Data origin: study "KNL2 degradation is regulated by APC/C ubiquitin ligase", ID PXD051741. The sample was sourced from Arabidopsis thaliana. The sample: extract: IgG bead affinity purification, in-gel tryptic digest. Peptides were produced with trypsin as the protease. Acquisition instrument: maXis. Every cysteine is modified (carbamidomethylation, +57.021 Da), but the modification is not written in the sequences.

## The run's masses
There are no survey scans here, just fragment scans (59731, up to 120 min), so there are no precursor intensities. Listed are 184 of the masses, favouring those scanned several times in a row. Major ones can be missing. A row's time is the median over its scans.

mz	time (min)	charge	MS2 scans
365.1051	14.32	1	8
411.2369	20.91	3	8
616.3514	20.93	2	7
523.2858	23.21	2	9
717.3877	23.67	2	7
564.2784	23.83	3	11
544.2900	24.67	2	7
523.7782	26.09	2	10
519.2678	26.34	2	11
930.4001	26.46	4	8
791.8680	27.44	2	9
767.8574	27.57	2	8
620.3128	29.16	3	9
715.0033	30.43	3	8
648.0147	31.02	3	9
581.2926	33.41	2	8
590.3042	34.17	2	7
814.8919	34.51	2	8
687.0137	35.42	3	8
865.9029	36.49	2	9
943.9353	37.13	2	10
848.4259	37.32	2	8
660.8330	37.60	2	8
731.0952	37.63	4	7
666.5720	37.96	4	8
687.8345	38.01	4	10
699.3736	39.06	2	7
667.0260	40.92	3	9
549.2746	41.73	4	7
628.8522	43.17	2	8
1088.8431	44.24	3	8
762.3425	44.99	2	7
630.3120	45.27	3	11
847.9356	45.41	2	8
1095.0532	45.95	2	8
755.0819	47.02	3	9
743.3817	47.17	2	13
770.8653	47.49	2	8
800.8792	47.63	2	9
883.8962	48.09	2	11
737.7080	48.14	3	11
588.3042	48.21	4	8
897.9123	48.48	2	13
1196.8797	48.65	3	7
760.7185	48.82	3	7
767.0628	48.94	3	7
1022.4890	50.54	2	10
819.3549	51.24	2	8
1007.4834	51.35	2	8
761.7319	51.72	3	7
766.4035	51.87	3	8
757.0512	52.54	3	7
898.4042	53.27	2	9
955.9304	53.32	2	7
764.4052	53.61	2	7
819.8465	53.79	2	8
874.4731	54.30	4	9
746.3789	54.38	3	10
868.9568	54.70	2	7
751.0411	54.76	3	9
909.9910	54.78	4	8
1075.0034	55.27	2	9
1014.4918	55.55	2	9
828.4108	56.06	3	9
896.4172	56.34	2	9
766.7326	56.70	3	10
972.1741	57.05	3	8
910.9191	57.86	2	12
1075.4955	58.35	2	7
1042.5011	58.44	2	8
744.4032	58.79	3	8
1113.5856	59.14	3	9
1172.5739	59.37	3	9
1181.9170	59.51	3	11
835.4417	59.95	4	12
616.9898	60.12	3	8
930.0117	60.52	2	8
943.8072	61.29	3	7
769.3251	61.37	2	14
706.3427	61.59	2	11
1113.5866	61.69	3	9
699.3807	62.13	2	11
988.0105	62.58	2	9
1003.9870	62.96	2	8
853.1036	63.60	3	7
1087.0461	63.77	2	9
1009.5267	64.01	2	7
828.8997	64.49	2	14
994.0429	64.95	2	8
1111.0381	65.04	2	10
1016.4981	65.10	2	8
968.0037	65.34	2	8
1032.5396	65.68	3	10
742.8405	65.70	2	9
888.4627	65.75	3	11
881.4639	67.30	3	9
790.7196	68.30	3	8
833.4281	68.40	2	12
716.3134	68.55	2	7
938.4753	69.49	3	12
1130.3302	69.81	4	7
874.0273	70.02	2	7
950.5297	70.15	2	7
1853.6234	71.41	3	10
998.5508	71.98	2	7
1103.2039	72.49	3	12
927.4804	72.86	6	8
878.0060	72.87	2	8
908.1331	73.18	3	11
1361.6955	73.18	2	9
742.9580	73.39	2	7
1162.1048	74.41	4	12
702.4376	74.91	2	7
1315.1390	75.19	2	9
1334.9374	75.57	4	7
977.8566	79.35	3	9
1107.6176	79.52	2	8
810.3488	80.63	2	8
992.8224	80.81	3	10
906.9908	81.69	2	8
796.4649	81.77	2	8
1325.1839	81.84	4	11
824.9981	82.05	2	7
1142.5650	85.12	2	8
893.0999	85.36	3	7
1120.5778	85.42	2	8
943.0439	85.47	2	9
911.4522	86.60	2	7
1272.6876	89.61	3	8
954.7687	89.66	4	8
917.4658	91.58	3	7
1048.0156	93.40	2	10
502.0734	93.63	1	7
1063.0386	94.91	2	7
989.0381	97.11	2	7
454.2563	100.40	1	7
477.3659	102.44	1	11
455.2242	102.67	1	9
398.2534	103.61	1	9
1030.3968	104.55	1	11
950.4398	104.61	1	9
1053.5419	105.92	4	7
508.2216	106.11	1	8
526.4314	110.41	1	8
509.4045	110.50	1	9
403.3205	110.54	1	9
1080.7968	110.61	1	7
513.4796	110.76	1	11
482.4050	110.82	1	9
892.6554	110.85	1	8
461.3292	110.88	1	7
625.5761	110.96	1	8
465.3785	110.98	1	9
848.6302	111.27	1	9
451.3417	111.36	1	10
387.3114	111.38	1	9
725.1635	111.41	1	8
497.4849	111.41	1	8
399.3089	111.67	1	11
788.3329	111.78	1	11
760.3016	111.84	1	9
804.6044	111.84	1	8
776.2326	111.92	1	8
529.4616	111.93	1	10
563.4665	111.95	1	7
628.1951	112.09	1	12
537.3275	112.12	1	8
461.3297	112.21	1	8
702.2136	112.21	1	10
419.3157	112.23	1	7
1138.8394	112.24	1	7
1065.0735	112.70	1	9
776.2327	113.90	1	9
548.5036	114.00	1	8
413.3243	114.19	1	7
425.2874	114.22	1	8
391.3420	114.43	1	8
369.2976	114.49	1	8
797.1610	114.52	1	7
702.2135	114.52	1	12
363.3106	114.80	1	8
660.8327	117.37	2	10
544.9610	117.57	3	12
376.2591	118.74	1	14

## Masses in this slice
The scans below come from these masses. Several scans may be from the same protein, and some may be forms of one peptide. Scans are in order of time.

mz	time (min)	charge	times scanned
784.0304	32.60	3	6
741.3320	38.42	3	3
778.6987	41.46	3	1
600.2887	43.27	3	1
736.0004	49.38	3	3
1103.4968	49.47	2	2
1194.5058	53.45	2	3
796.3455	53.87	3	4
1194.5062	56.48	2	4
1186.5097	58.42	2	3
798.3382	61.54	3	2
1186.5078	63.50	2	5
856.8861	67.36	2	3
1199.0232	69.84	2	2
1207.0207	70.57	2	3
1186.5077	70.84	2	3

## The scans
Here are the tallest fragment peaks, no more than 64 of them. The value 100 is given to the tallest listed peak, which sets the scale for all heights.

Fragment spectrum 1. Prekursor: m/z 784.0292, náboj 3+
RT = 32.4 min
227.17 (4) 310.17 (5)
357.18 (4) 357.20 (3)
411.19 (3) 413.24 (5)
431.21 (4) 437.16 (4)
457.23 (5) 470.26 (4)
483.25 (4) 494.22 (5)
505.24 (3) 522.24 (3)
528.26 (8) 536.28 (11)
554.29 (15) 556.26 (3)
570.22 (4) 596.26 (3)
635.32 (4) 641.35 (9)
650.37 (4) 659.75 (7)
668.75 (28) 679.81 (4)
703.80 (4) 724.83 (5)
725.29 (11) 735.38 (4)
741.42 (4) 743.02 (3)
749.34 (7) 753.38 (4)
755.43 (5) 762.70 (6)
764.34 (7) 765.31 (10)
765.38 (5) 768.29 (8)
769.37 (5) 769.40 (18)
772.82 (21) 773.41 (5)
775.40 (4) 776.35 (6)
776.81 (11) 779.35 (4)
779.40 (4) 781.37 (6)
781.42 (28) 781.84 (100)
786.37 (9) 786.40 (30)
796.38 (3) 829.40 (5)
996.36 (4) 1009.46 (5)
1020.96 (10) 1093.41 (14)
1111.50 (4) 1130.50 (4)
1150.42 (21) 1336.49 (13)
What it could be:
  KTFDM[Oxidation]IQEISESENKEDYK	0.60
  none of these	0.40
Assigned peaks:
y2 310.17
b8 2+ 505.24
precursor-CH4SO 3+ 762.70
y6-NH3 779.35
y6 796.38
b8 1009.46
b17 2+ 1020.96
y18 2+ 1111.50

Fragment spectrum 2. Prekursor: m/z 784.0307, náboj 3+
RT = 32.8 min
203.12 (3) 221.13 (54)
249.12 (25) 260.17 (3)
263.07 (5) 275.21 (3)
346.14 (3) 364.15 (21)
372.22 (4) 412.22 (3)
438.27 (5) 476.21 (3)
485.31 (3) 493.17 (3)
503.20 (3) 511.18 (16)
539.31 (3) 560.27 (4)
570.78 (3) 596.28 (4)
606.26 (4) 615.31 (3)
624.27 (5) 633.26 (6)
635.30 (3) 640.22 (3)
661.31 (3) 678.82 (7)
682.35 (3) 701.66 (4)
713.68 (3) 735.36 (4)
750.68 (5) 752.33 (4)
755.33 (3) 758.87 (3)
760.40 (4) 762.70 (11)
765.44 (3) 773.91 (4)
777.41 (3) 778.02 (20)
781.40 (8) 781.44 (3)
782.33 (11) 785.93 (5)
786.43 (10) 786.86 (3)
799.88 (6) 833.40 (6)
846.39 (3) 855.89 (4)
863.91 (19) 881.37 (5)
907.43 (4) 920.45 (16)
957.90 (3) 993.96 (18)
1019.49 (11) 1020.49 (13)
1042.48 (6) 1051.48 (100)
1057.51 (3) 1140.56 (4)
What it could be:
  TFDM[Oxidation]IQEISESENKEDYKK	0.99
Assigned peaks:
a2 221.13
b2 249.12
internal DM[Oxidation] 263.07
y2 275.21
b3-H2O 346.14
b3 364.15
y3 438.27
b4-H2O 493.17
b4 511.18
b5-CH4SO 560.27
y9 2+ 570.78
b5-H2O 606.26
b5 624.27
y10 2+ 635.30
y11 2+ 678.82
y5 682.35
y12 2+ 735.36
b6 752.33
precursor-CH4SO 3+ 762.70
precursor-H2O 3+ 778.02
y13 2+ 799.88
y14 2+ 863.91
b7 881.37
y15 2+ 920.45
y16 2+ 993.96
y17-CH4SO 2+ 1019.49
y17-H2O 2+ 1042.48
y17 2+ 1051.48
y9 1140.56

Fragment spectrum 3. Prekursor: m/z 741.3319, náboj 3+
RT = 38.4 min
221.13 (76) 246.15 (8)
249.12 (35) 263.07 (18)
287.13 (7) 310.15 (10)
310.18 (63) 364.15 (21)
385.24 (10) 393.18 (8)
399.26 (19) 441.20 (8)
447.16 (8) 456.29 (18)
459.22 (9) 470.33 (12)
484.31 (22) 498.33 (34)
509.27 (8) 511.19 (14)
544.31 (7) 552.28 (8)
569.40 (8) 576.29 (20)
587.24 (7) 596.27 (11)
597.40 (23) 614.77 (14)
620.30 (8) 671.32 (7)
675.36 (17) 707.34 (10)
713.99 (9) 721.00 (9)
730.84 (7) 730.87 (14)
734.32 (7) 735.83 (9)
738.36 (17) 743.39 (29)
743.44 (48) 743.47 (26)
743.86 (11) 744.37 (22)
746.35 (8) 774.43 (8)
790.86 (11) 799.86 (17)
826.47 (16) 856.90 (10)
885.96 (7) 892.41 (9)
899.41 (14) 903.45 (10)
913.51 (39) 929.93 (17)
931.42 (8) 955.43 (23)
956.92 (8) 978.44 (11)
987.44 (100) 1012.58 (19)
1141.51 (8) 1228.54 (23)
Against scan 2, this peptide measures about 128.10 Da lighter. The peaks in common include that scan's b2, b3 and b4. Shifted by that mass, divided by the ion's charge: that scan's y3 to 310.18 (y2 here), y11 2+ to 614.77 (y10 2+ here), y12 2+ to 671.32 (y11 2+ here), y13 2+ to 735.83 (y12 2+ here), y14 2+ to 799.86 (y13 2+ here).
What it could be:
  TFDM[Oxidation]IQEISESENKEDYK	0.99
Assigned peaks:
a2 221.13
b2 249.12
internal DM[Oxidation] 263.07
y2 310.18
b3 364.15
internal SENK 459.22
b4 511.19
y10 2+ 614.77
y11 2+ 671.32
b6-H2O 734.32
y12 2+ 735.83
y13-H2O 2+ 790.86
y13 2+ 799.86
b15 2+ 899.41
y15 2+ 929.93
y16-CH4SO 2+ 955.43
b16 2+ 956.92
y16-H2O 2+ 978.44
y16 2+ 987.44
y9 1141.51
y10 1228.54

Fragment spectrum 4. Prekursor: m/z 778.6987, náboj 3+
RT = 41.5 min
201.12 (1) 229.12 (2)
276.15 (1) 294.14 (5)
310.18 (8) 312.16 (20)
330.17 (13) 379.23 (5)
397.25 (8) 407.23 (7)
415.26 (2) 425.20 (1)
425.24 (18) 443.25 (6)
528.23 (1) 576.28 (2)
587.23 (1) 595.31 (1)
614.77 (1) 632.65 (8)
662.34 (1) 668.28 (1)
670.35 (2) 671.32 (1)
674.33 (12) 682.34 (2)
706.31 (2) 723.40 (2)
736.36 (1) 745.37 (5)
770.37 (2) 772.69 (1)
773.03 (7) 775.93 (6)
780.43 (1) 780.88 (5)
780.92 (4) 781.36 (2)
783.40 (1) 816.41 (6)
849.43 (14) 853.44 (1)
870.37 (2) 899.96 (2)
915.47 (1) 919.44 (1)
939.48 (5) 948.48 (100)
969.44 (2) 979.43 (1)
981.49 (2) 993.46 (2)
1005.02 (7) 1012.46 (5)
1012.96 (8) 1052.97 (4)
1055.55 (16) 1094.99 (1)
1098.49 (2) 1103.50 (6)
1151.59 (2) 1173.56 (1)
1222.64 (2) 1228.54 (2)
Compared with scan 3, the neutral mass is about 112.10 Da heavier. Shared peaks include scan 3's y2, y10, y10 2+ and y11 2+. Shifted by that mass, divided by the ion's charge: that scan's b16 2+ to 1012.96 (b17 2+ here).
What it could be:
  KTFDMIQEISESENKEDYK	0.90
Assigned peaks:
y2 310.18
y3 425.20
y10 2+ 614.77
y11 2+ 671.32
y5 682.34
b6 736.36
precursor-H2O 3+ 772.69
precursor-NH3 3+ 773.03
y16 2+ 979.43
b8 993.46
y8 1012.46
b17 2+ 1012.96
y17 2+ 1052.97
y18-NH3 2+ 1094.99
y18 2+ 1103.50
y10 1228.54

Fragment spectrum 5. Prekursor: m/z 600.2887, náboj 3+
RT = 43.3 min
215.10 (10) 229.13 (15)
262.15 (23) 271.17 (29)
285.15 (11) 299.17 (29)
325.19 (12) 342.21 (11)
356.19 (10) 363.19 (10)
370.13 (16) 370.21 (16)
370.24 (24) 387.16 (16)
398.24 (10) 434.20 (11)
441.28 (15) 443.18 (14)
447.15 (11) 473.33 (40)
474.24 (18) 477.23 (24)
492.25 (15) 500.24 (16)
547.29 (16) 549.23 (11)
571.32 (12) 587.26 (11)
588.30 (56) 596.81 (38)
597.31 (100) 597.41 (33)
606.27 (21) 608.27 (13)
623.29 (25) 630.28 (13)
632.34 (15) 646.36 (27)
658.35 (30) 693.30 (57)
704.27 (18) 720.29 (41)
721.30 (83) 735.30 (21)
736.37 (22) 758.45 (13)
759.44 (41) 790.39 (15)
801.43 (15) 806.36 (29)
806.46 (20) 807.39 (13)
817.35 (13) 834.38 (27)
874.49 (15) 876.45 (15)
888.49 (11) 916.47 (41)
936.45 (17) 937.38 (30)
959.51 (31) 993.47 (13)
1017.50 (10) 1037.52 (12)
Against scan 4, the neutral mass is about 535.23 Da lighter. Shared peaks include that scan's b6 and b8. Moved by the same mass: that scan's y8 to 477.23 (y4 here), y10 to 693.30 (y6 here).
What it could be:
  KTFDMIQEISESENK	0.90
Assigned peaks:
b4-H2O 474.24
y4 477.23
b4 492.25
y5 606.27
b5 623.29
y6 693.30
b6 736.37
b8 993.47

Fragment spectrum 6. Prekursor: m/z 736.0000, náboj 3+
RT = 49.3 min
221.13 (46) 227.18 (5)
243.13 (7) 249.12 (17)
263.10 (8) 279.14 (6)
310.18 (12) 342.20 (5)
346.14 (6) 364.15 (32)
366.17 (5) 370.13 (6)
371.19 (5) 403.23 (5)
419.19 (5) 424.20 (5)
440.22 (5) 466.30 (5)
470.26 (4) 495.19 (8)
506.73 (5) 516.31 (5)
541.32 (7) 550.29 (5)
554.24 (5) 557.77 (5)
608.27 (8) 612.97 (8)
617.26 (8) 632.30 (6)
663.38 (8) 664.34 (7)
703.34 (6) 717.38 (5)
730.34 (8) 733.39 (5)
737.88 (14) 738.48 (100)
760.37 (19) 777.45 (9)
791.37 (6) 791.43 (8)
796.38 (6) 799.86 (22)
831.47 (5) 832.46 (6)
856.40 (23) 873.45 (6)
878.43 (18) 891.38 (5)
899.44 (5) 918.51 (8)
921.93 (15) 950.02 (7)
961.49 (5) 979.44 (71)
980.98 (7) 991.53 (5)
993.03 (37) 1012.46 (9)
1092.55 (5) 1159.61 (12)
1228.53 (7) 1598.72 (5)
Compared with scan 3, the neutral mass is about 16.00 Da lighter. Shared peaks include that scan's b2, b3, y2, y10 and y13 2+. Moved by the same mass, divided by the ion's charge: scan 3's b4 to 495.19, y15 2+ to 921.93, y16 2+ to 979.44.
What it could be:
  TFDMIQEISESENKEDYK	0.99
Assigned peaks:
a2 221.13
internal EI 243.13
b2 249.12
internal FD 263.10
y2 310.18
b3 364.15
internal IQE 371.19
b4 495.19
y8 2+ 506.73
y4 554.24
y6 796.38
y13 2+ 799.86
y14 2+ 856.40
y15 2+ 921.93
y16 2+ 979.44
y8 1012.46
y10 1228.53
y13 1598.72

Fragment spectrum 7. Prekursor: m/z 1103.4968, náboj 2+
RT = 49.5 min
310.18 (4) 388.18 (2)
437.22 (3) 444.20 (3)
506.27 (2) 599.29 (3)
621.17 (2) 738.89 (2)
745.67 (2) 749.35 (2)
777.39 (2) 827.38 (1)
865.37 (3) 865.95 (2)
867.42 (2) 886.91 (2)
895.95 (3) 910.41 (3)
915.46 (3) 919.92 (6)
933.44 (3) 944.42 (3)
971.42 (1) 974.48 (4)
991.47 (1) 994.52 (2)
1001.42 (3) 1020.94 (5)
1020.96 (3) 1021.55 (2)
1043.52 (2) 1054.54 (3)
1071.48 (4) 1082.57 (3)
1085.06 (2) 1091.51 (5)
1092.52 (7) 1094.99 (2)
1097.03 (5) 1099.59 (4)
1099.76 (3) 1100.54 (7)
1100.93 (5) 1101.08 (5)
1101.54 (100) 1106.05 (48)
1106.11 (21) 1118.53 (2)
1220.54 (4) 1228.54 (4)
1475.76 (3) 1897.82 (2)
Relative to scan 4, this peptide measures about 128.10 Da lighter. Shared peaks include that scan's y2 and y10. Shifted by that mass: scan 4's b8 to 865.37 (b7 here).
What it could be:
  TFDMIQEISESENKEDYK	0.60
  none of these	0.40
Assigned peaks:
y2 310.18
b7 865.37
precursor-NH3 2+ 1094.99
y10 1228.54

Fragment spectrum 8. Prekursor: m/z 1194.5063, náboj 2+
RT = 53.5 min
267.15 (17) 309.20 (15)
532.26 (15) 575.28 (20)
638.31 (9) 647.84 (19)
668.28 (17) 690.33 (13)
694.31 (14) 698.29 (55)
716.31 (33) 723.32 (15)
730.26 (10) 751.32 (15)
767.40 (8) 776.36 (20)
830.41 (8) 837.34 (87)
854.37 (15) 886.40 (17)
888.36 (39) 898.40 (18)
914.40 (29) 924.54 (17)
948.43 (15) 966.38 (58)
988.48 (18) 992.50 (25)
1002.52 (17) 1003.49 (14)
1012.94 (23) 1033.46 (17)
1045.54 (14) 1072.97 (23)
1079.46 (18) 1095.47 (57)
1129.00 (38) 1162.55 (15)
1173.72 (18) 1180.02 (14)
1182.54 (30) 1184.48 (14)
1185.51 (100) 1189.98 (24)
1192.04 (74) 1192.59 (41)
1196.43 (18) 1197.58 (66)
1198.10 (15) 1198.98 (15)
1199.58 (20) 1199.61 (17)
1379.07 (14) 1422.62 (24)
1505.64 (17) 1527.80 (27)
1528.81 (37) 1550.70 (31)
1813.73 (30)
What it could be: no confident match

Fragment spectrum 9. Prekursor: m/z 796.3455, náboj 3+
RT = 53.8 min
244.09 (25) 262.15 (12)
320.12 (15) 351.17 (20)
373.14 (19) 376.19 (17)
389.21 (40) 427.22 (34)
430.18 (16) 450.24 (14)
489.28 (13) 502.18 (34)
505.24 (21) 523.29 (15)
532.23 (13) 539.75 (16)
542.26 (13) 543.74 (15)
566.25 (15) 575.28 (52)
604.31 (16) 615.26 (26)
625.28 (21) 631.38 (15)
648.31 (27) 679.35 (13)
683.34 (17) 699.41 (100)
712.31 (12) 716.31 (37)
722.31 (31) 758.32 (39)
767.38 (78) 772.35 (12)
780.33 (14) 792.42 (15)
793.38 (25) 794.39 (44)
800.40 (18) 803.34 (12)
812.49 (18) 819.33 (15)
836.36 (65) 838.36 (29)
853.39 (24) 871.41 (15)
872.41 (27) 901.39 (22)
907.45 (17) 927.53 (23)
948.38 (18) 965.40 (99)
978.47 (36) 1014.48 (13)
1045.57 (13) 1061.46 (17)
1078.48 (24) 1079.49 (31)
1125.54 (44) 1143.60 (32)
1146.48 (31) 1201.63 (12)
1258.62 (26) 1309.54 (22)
What it could be:
  NEEELTSLDDYIENM[Oxidation]GENQK	0.99
Assigned peaks:
b2 244.09
b3 373.14
y3 389.21
b4 502.18
y9 2+ 539.75
y5 575.28
b5 615.26
b6 716.31
y6 722.31
b7 803.34
y7-NH3 819.33
y7 836.36
y8-NH3 948.38
y8 965.40
y9-CH4SO 1014.48
y9-NH3 1061.46
y9 1078.48
y9 13C 1079.49
b10 1146.48
b11 1309.54

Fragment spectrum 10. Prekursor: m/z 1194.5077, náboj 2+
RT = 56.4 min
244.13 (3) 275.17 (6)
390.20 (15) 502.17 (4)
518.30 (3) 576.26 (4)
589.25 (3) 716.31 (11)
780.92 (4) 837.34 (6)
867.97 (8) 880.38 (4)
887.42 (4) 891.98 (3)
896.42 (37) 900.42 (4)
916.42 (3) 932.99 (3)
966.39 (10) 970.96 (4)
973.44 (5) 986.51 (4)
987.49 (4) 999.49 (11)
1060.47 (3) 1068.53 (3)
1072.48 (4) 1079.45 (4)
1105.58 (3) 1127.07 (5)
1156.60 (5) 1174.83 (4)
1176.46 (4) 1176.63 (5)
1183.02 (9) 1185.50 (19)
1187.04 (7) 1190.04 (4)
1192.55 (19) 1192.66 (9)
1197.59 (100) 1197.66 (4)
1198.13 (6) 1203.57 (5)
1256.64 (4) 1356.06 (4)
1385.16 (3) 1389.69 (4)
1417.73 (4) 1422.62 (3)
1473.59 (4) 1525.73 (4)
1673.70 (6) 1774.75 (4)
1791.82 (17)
Relative to scan 9, the neutral mass is about 0.99 Da heavier. Recurring here: that scan's b4 and b6. Moved by the same mass: that scan's y3 to 390.20, y5 to 576.26, y7 to 837.34, y8 to 966.39, y9 to 1079.45.
What it could be:
  NEEELTSLDDYIENM[Oxidation]GEN[Deamidated]QK	0.55
  none of these	0.45
Assigned peaks:
y2 275.17
y3 390.20
b4 502.17
y5 576.26
b6 716.31
y7 837.34
b8 916.42
y8 966.39
y9 1079.45
precursor-H2O 2+ 1185.50
b12 1422.62

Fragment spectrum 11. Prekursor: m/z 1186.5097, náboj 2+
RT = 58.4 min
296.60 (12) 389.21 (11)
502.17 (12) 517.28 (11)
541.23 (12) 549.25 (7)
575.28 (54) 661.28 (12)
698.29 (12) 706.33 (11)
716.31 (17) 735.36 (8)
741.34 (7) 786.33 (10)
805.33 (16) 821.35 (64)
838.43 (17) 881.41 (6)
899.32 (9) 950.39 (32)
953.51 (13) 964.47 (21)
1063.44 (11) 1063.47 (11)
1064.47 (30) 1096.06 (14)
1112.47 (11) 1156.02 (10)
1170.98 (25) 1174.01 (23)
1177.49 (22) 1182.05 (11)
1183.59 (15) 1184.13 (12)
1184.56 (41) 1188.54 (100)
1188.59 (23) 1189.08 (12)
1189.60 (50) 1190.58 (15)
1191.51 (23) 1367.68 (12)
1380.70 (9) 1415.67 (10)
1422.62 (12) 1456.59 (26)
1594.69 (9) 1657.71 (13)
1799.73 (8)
Against scan 9, this peptide measures about 15.01 Da lighter. Shared peaks include that scan's b4, b6, y3 and y5. Moved by the same mass: scan 9's y7 to 821.35, y8 to 950.39, y9 to 1063.47.
What it could be:
  NEEELTSLDDYIEN[Deamidated]MGENQK	0.90
Assigned peaks:
y3 389.21
b4 502.17
y5 575.28
b6-H2O 698.29
y6 706.33
b6 716.31
y7 821.35
y8 950.39
y9 1063.47
precursor-H2O 2+ 1177.49
b12 1422.62
y12 1456.59

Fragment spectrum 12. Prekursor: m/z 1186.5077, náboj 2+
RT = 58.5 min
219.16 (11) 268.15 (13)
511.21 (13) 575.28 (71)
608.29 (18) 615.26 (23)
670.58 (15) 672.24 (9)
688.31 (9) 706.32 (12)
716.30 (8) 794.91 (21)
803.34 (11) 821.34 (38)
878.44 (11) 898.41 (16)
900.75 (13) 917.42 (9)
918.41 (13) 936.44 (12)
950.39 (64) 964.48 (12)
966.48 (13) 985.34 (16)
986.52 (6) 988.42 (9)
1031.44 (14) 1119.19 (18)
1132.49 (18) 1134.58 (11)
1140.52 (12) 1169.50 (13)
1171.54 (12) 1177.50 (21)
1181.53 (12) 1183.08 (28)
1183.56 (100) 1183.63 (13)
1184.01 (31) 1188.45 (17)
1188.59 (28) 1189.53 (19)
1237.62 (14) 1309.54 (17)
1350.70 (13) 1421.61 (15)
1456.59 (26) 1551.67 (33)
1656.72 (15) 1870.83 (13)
The same precursor as scan 11 and at about the same time. Shared peaks include scan 11's b6, y5, y6, y7, y8 and y12.
What it could be:
  NEEELTSLDDYIEN[Deamidated]MGENQK	0.99
Assigned peaks:
y5 575.28
b5 615.26
y6-H2O 688.31
y6 706.32
b6 716.30
b7 803.34
y7 821.34
b8-H2O 898.41
y8 950.39
b9 1031.44
precursor-H2O 2+ 1177.50
b11 1309.54
y12 1456.59
b13 1551.67
y14 1656.72
y16 1870.83

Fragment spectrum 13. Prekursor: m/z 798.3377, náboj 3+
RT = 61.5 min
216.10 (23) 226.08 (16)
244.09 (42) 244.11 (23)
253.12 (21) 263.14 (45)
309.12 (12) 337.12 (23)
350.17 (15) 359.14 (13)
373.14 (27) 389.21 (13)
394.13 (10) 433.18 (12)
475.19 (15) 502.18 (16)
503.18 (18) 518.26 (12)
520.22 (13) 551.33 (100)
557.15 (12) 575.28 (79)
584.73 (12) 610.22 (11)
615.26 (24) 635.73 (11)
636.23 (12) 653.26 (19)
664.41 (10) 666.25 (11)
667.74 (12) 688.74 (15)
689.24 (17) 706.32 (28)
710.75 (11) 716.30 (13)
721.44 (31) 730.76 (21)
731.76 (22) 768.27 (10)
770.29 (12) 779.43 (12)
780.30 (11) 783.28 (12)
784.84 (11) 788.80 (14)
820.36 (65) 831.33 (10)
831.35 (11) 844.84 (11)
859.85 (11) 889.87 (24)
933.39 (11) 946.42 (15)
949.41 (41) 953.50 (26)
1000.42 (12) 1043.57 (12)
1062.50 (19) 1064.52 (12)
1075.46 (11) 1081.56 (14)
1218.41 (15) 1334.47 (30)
Compared with scan 9, this peptide measures about 5.98 Da heavier. The peaks in common include that scan's b2, b3, b4, b5, b6, y3 and y5.
What it could be:
  NEEELTSLDDYIENMGENQK + a sodium ion in place of a proton (+21.982 Da) (site open)	0.90
Assigned peaks:
a2 216.10
b2-H2O 226.08
b2 244.09
b3 373.14
y3 389.21
b4 502.18
y4 518.26
y5 575.28
b5 615.26
y6 706.32
b6 716.30
y7 820.36
y15 2+ 889.87
y16 2+ 946.42
y8 949.41
y9 1062.50
y18 2+ 1075.46

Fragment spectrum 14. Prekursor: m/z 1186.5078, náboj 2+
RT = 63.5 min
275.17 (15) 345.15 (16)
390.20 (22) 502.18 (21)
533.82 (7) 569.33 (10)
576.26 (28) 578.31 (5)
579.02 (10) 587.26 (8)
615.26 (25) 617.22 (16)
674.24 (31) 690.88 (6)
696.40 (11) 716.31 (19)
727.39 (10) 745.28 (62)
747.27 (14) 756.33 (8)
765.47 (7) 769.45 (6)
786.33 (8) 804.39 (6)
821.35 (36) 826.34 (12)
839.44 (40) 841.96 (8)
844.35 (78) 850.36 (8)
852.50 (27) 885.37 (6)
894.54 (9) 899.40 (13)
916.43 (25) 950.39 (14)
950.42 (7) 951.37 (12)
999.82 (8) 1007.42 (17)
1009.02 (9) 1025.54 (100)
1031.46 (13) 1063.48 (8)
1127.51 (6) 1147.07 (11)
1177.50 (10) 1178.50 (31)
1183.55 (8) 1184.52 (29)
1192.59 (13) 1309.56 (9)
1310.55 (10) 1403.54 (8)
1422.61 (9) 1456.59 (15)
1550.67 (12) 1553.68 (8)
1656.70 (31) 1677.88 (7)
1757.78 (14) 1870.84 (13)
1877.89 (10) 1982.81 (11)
The same precursor as scan 12, but 5 min later. A modification may sit on another residue here, which would move the fragments between the two sites. Shared peaks include scan 12's b6, b9, b11, y7, y8, y12, y14 and y16.
What it could be:
  NEEELTSLDDYIENMGEN[Deamidated]QK	0.95
Assigned peaks:
y2 275.17
y3 390.20
b4 502.18
y5 576.26
b5 615.26
b6 716.31
y7 821.35
b8-NH3 899.40
b8 916.43
y8 950.39
b9 1031.46
y9 1063.48
precursor-H2O 2+ 1177.50
b11 1309.56
b12 1422.61
y12 1456.59
y14 1656.70
y15 1757.78
y16 1870.84
b17 1982.81

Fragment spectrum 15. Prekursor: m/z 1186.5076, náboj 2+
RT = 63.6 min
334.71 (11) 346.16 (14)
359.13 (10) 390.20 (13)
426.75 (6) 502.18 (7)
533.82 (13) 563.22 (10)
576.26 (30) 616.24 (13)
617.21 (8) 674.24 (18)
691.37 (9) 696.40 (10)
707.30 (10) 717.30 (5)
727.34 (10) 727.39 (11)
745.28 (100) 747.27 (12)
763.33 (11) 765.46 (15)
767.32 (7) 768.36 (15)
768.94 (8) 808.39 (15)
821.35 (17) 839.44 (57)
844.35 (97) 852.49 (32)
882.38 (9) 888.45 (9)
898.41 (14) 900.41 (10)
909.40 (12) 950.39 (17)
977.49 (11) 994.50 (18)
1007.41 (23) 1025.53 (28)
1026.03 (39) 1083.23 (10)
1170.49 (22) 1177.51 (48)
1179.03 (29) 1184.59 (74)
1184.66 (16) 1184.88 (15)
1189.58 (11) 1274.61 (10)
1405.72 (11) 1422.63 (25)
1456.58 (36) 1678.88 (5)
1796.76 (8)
Same precursor as scan 12, but 5 min later. A modification may sit on another residue here, which would move the fragments between the two sites. Shared peaks include that scan's y7, y8 and y12.
What it could be:
  NEEELTSLDDYIENMGEN[Deamidated]QK	0.65
  NEEELTSLDDYIENMGENQ[Deamidated]K	0.10
  none of these	0.25
Assigned peaks for the leading candidate:
y3 390.20
b4 502.18
y5 576.26
y6 707.30
y7 821.35
b8-H2O 898.41
y8 950.39
precursor-H2O 2+ 1177.51
b12 1422.63
y12 1456.58
b15 1796.76

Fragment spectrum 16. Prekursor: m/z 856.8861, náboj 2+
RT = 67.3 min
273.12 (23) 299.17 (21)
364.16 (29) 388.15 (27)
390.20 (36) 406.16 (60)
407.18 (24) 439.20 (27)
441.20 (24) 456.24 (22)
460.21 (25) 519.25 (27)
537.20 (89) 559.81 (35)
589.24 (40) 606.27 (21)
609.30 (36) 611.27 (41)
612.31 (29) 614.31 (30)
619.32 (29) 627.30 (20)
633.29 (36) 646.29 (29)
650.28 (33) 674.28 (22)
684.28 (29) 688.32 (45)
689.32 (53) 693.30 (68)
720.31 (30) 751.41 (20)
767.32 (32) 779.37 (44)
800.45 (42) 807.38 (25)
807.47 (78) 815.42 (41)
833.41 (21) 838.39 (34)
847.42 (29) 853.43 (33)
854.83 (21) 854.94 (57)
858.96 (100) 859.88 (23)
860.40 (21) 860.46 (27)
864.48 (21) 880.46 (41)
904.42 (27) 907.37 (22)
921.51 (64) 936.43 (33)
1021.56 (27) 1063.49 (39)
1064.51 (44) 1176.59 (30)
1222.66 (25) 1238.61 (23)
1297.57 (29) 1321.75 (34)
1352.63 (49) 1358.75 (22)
Relative to scan 5, the neutral mass is about 86.09 Da lighter. Recurring here: that scan's y5 and y6. Moved by the same mass: that scan's b4 to 406.16 (b3 here), b5 to 537.20 (b4 here), b6 to 650.28 (b5 here), b8 to 907.37 (b7 here).
What it could be:
  [Acetyl]-TFDMIQEISESENK	0.90
Assigned peaks:
b2-H2O 273.12
b3-H2O 388.15
y3 390.20
b3 406.16
y4-NH3 460.21
b4 537.20
y5-NH3 589.24
y5 606.27
b5 650.28
y6 693.30
b7 907.37
y9 1063.49
y10 1176.59

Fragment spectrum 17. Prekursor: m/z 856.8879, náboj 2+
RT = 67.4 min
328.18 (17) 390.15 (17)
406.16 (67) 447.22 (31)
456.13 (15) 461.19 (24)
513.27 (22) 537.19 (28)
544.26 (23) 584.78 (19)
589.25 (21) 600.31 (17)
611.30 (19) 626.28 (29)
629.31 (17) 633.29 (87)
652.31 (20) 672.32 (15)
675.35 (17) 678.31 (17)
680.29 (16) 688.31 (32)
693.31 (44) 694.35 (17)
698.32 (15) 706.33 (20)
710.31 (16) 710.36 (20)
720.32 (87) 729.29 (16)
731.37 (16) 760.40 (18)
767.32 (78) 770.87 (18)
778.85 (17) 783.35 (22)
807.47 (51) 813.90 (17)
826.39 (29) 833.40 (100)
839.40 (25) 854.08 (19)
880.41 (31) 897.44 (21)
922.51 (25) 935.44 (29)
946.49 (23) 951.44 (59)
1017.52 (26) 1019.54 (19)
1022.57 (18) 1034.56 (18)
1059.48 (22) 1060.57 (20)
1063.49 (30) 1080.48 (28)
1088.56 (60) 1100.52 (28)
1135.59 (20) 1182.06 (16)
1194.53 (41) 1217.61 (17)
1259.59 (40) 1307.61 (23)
What it could be:
  [Acetyl]-TFDMIQEISESENK	0.40
  none of these	0.60
Assigned peaks:
b3 406.16
b4 537.19
y5-NH3 589.25
y6 693.31
y8 935.44
y9 1063.49
y11 1307.61

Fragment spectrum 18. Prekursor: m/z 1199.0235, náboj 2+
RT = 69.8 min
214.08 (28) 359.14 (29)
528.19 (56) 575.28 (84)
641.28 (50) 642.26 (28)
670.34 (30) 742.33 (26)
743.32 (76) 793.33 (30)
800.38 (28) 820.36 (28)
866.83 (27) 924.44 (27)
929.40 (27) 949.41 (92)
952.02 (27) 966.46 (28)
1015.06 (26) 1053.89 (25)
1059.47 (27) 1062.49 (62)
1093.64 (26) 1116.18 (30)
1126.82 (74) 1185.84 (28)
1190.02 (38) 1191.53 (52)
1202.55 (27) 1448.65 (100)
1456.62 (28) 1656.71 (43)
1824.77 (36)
What it could be:
  [Delta:H(2)C(2)]-NEEELTSLDDYIENMGENQK	0.40
  none of these	0.60
Assigned peaks:
b4 528.19
y5 575.28
b5 641.28
b6 742.33
y7 820.36
b8-H2O 924.44
y8 949.41
y9 1062.49
precursor-H2O 2+ 1190.02
b12 1448.65

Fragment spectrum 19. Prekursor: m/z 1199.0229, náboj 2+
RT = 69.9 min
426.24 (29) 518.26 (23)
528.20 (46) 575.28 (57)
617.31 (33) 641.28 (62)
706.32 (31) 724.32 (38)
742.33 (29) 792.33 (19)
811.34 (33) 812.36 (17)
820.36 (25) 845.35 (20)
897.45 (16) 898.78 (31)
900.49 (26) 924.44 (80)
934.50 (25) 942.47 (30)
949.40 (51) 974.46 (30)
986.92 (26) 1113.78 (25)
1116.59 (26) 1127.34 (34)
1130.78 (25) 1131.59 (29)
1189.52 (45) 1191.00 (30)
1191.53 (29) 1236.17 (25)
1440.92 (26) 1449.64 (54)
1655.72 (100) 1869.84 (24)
What it could be:
  [Delta:H(2)C(2)]-NEEELTSLDDYIENMGENQK	0.40
  none of these	0.60
Assigned peaks:
y4 518.26
b4 528.20
y5 575.28
b5 641.28
y6 706.32
b6-H2O 724.32
b6 742.33
b7-H2O 811.34
y7 820.36
b8-H2O 924.44
y8 949.40
y14 1655.72
y16 1869.84

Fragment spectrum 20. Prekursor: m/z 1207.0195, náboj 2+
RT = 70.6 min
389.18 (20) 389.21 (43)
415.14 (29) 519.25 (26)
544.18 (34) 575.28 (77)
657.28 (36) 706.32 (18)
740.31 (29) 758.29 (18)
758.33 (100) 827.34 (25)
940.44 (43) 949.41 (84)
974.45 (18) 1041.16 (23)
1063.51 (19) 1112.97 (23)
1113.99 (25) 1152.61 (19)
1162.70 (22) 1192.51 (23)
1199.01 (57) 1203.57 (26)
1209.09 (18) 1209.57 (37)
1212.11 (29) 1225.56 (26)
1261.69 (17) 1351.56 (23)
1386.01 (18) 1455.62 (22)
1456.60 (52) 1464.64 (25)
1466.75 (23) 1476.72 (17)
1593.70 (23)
Against scan 13, the neutral mass is about 20.03 Da heavier. Recurring here: scan 13's y3, y5, y6 and y8.
What it could be:
  [Acetyl]-NEEELTSLDDYIENMGENQK	0.90
Assigned peaks:
y3 389.21
b3 415.14
b4 544.18
y5 575.28
b5 657.28
y6 706.32
b6-H2O 740.31
b6 758.33
b7-H2O 827.34
b8-H2O 940.44
y8 949.41
y10 1225.56
b11 1351.56
y12 1455.62
b12 1464.64
b13 1593.70

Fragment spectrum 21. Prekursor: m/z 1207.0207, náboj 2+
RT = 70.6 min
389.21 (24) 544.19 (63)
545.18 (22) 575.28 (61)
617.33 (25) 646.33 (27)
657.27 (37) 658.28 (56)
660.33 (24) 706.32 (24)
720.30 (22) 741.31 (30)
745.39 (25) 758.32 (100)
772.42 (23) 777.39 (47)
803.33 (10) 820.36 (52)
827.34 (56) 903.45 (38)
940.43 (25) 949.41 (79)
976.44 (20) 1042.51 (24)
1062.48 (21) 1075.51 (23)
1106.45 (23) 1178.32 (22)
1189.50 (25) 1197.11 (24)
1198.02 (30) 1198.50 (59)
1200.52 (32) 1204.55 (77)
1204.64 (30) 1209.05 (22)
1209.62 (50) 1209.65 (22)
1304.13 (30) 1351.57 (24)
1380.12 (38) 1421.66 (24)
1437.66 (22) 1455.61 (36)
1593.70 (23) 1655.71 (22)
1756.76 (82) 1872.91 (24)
Same precursor as scan 20 and at about the same time. Shared peaks include scan 20's b6, b11, b13, y3, y5, y6, y8 and y12.
What it could be:
  [Acetyl]-NEEELTSLDDYIENMGENQK	0.85
  none of these	0.15
Assigned peaks:
y3 389.21
b4 544.19
y5 575.28
b5 657.27
y6 706.32
b6 758.32
y7-NH3 803.33
y7 820.36
b7-H2O 827.34
b8-H2O 940.43
y8 949.41
y9 1062.48
precursor-H2O 2+ 1198.02
precursor-NH3 2+ 1198.50
b11 1351.57
y12 1455.61
b13 1593.70
y14 1655.71
y15 1756.76

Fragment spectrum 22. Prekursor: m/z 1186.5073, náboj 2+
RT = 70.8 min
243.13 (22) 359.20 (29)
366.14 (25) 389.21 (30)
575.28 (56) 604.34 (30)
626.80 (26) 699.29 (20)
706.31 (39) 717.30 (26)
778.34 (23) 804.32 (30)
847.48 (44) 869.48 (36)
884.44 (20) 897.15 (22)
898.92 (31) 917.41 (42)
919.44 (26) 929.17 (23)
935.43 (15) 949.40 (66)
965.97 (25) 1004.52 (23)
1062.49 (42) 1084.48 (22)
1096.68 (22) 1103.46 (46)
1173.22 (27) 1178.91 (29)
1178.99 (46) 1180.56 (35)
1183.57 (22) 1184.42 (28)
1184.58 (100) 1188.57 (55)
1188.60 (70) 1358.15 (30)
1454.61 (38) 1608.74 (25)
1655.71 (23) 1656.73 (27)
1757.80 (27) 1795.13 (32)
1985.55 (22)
Same precursor as scan 11, but 12 min later. A modification may sit on another residue here, which would move the fragments between the two sites. The peaks in common include scan 11's y3, y5 and y6.
What it could be:
  N[Deamidated]EEELTSLDDYIENMGENQK	0.90
Assigned peaks:
y3 389.21
y5 575.28
b6-H2O 699.29
y6 706.31
b6 717.30
b7 804.32
b8 917.41
y16 2+ 935.43
y8 949.40
y9 1062.49
y14 1655.71

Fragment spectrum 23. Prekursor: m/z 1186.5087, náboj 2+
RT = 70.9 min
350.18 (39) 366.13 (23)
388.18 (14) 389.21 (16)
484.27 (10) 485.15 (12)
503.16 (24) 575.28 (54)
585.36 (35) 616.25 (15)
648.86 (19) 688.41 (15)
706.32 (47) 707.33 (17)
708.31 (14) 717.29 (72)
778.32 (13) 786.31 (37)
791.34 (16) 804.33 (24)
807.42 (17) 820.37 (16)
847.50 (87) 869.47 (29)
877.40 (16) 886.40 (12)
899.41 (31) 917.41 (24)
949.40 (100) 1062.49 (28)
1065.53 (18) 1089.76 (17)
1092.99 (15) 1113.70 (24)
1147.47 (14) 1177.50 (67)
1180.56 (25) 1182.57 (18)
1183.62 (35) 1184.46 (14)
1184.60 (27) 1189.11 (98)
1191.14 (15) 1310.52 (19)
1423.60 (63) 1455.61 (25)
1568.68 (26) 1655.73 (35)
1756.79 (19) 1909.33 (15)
Same precursor as scan 11, but 13 min later. A modification may sit on another residue here, which would move the fragments between the two sites. Recurring here: scan 11's y3, y5 and y6.
What it could be:
  N[Deamidated]EEELTSLDDYIENMGENQK	0.98
Assigned peaks:
y3 389.21
b4-H2O 485.15
b4 503.16
y5 575.28
b5 616.25
y6 706.32
b6 717.29
b7-H2O 786.31
b7 804.33
y7 820.37
b8-H2O 899.41
b8 917.41
y8 949.40
y9 1062.49
b10 1147.47
precursor-H2O 2+ 1177.50
b11 1310.52
b12 1423.60
y12 1455.61
y13 1568.68
y14 1655.73
y15 1756.79

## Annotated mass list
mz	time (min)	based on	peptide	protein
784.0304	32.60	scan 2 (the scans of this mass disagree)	TFDM[Oxidation]IQEISESENKEDYKK	HSP90-5
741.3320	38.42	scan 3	TFDM[Oxidation]IQEISESENKEDYK	HSP90-5
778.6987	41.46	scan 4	KTFDMIQEISESENKEDYK	HSP90-5
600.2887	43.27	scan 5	KTFDMIQEISESENK	HSP90-5
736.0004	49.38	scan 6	TFDMIQEISESENKEDYK	HSP90-5
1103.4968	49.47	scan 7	TFDMIQEISESENKEDYK (uncertain)	HSP90-5, if the peptide is right
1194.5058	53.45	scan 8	unlabelled	-
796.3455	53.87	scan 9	NEEELTSLDDYIENM[Oxidation]GENQK	HSP90-5
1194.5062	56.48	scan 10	NEEELTSLDDYIENM[Oxidation]GEN[Deamidated]QK (uncertain)	HSP90-5, if the peptide is right
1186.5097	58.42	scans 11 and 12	NEEELTSLDDYIEN[Deamidated]MGENQK	HSP90-5
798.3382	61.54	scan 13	NEEELTSLDDYIENMGENQK, carrying a sodium ion in place of a proton (+21.982 Da) at an undetermined site	HSP90-5
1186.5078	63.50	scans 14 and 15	NEEELTSLDDYIENMGEN[Deamidated]QK	HSP90-5
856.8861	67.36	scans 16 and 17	[Acetyl]-TFDMIQEISESENK	HSP90-5
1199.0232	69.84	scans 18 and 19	[Delta:H(2)C(2)]-NEEELTSLDDYIENMGENQK (only a guess)	HSP90-5, if the peptide is right
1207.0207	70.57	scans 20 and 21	[Acetyl]-NEEELTSLDDYIENMGENQK	HSP90-5
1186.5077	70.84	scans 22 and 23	N[Deamidated]EEELTSLDDYIENMGENQK	HSP90-5

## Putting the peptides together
- Scans 2, 3, 4, 5, 6, 9, 11, 12, 13, 14, 16, 20, 21, 22 and 23: 6 peptides of Heat shock protein 90-5, chloroplastic (HSP90-5, Q9SIF2). These scans cover residues 460-479 and 513-532 of its 780 residues. Scans 1, 7, 10, 15, 17, 18 and 19 may belong here too.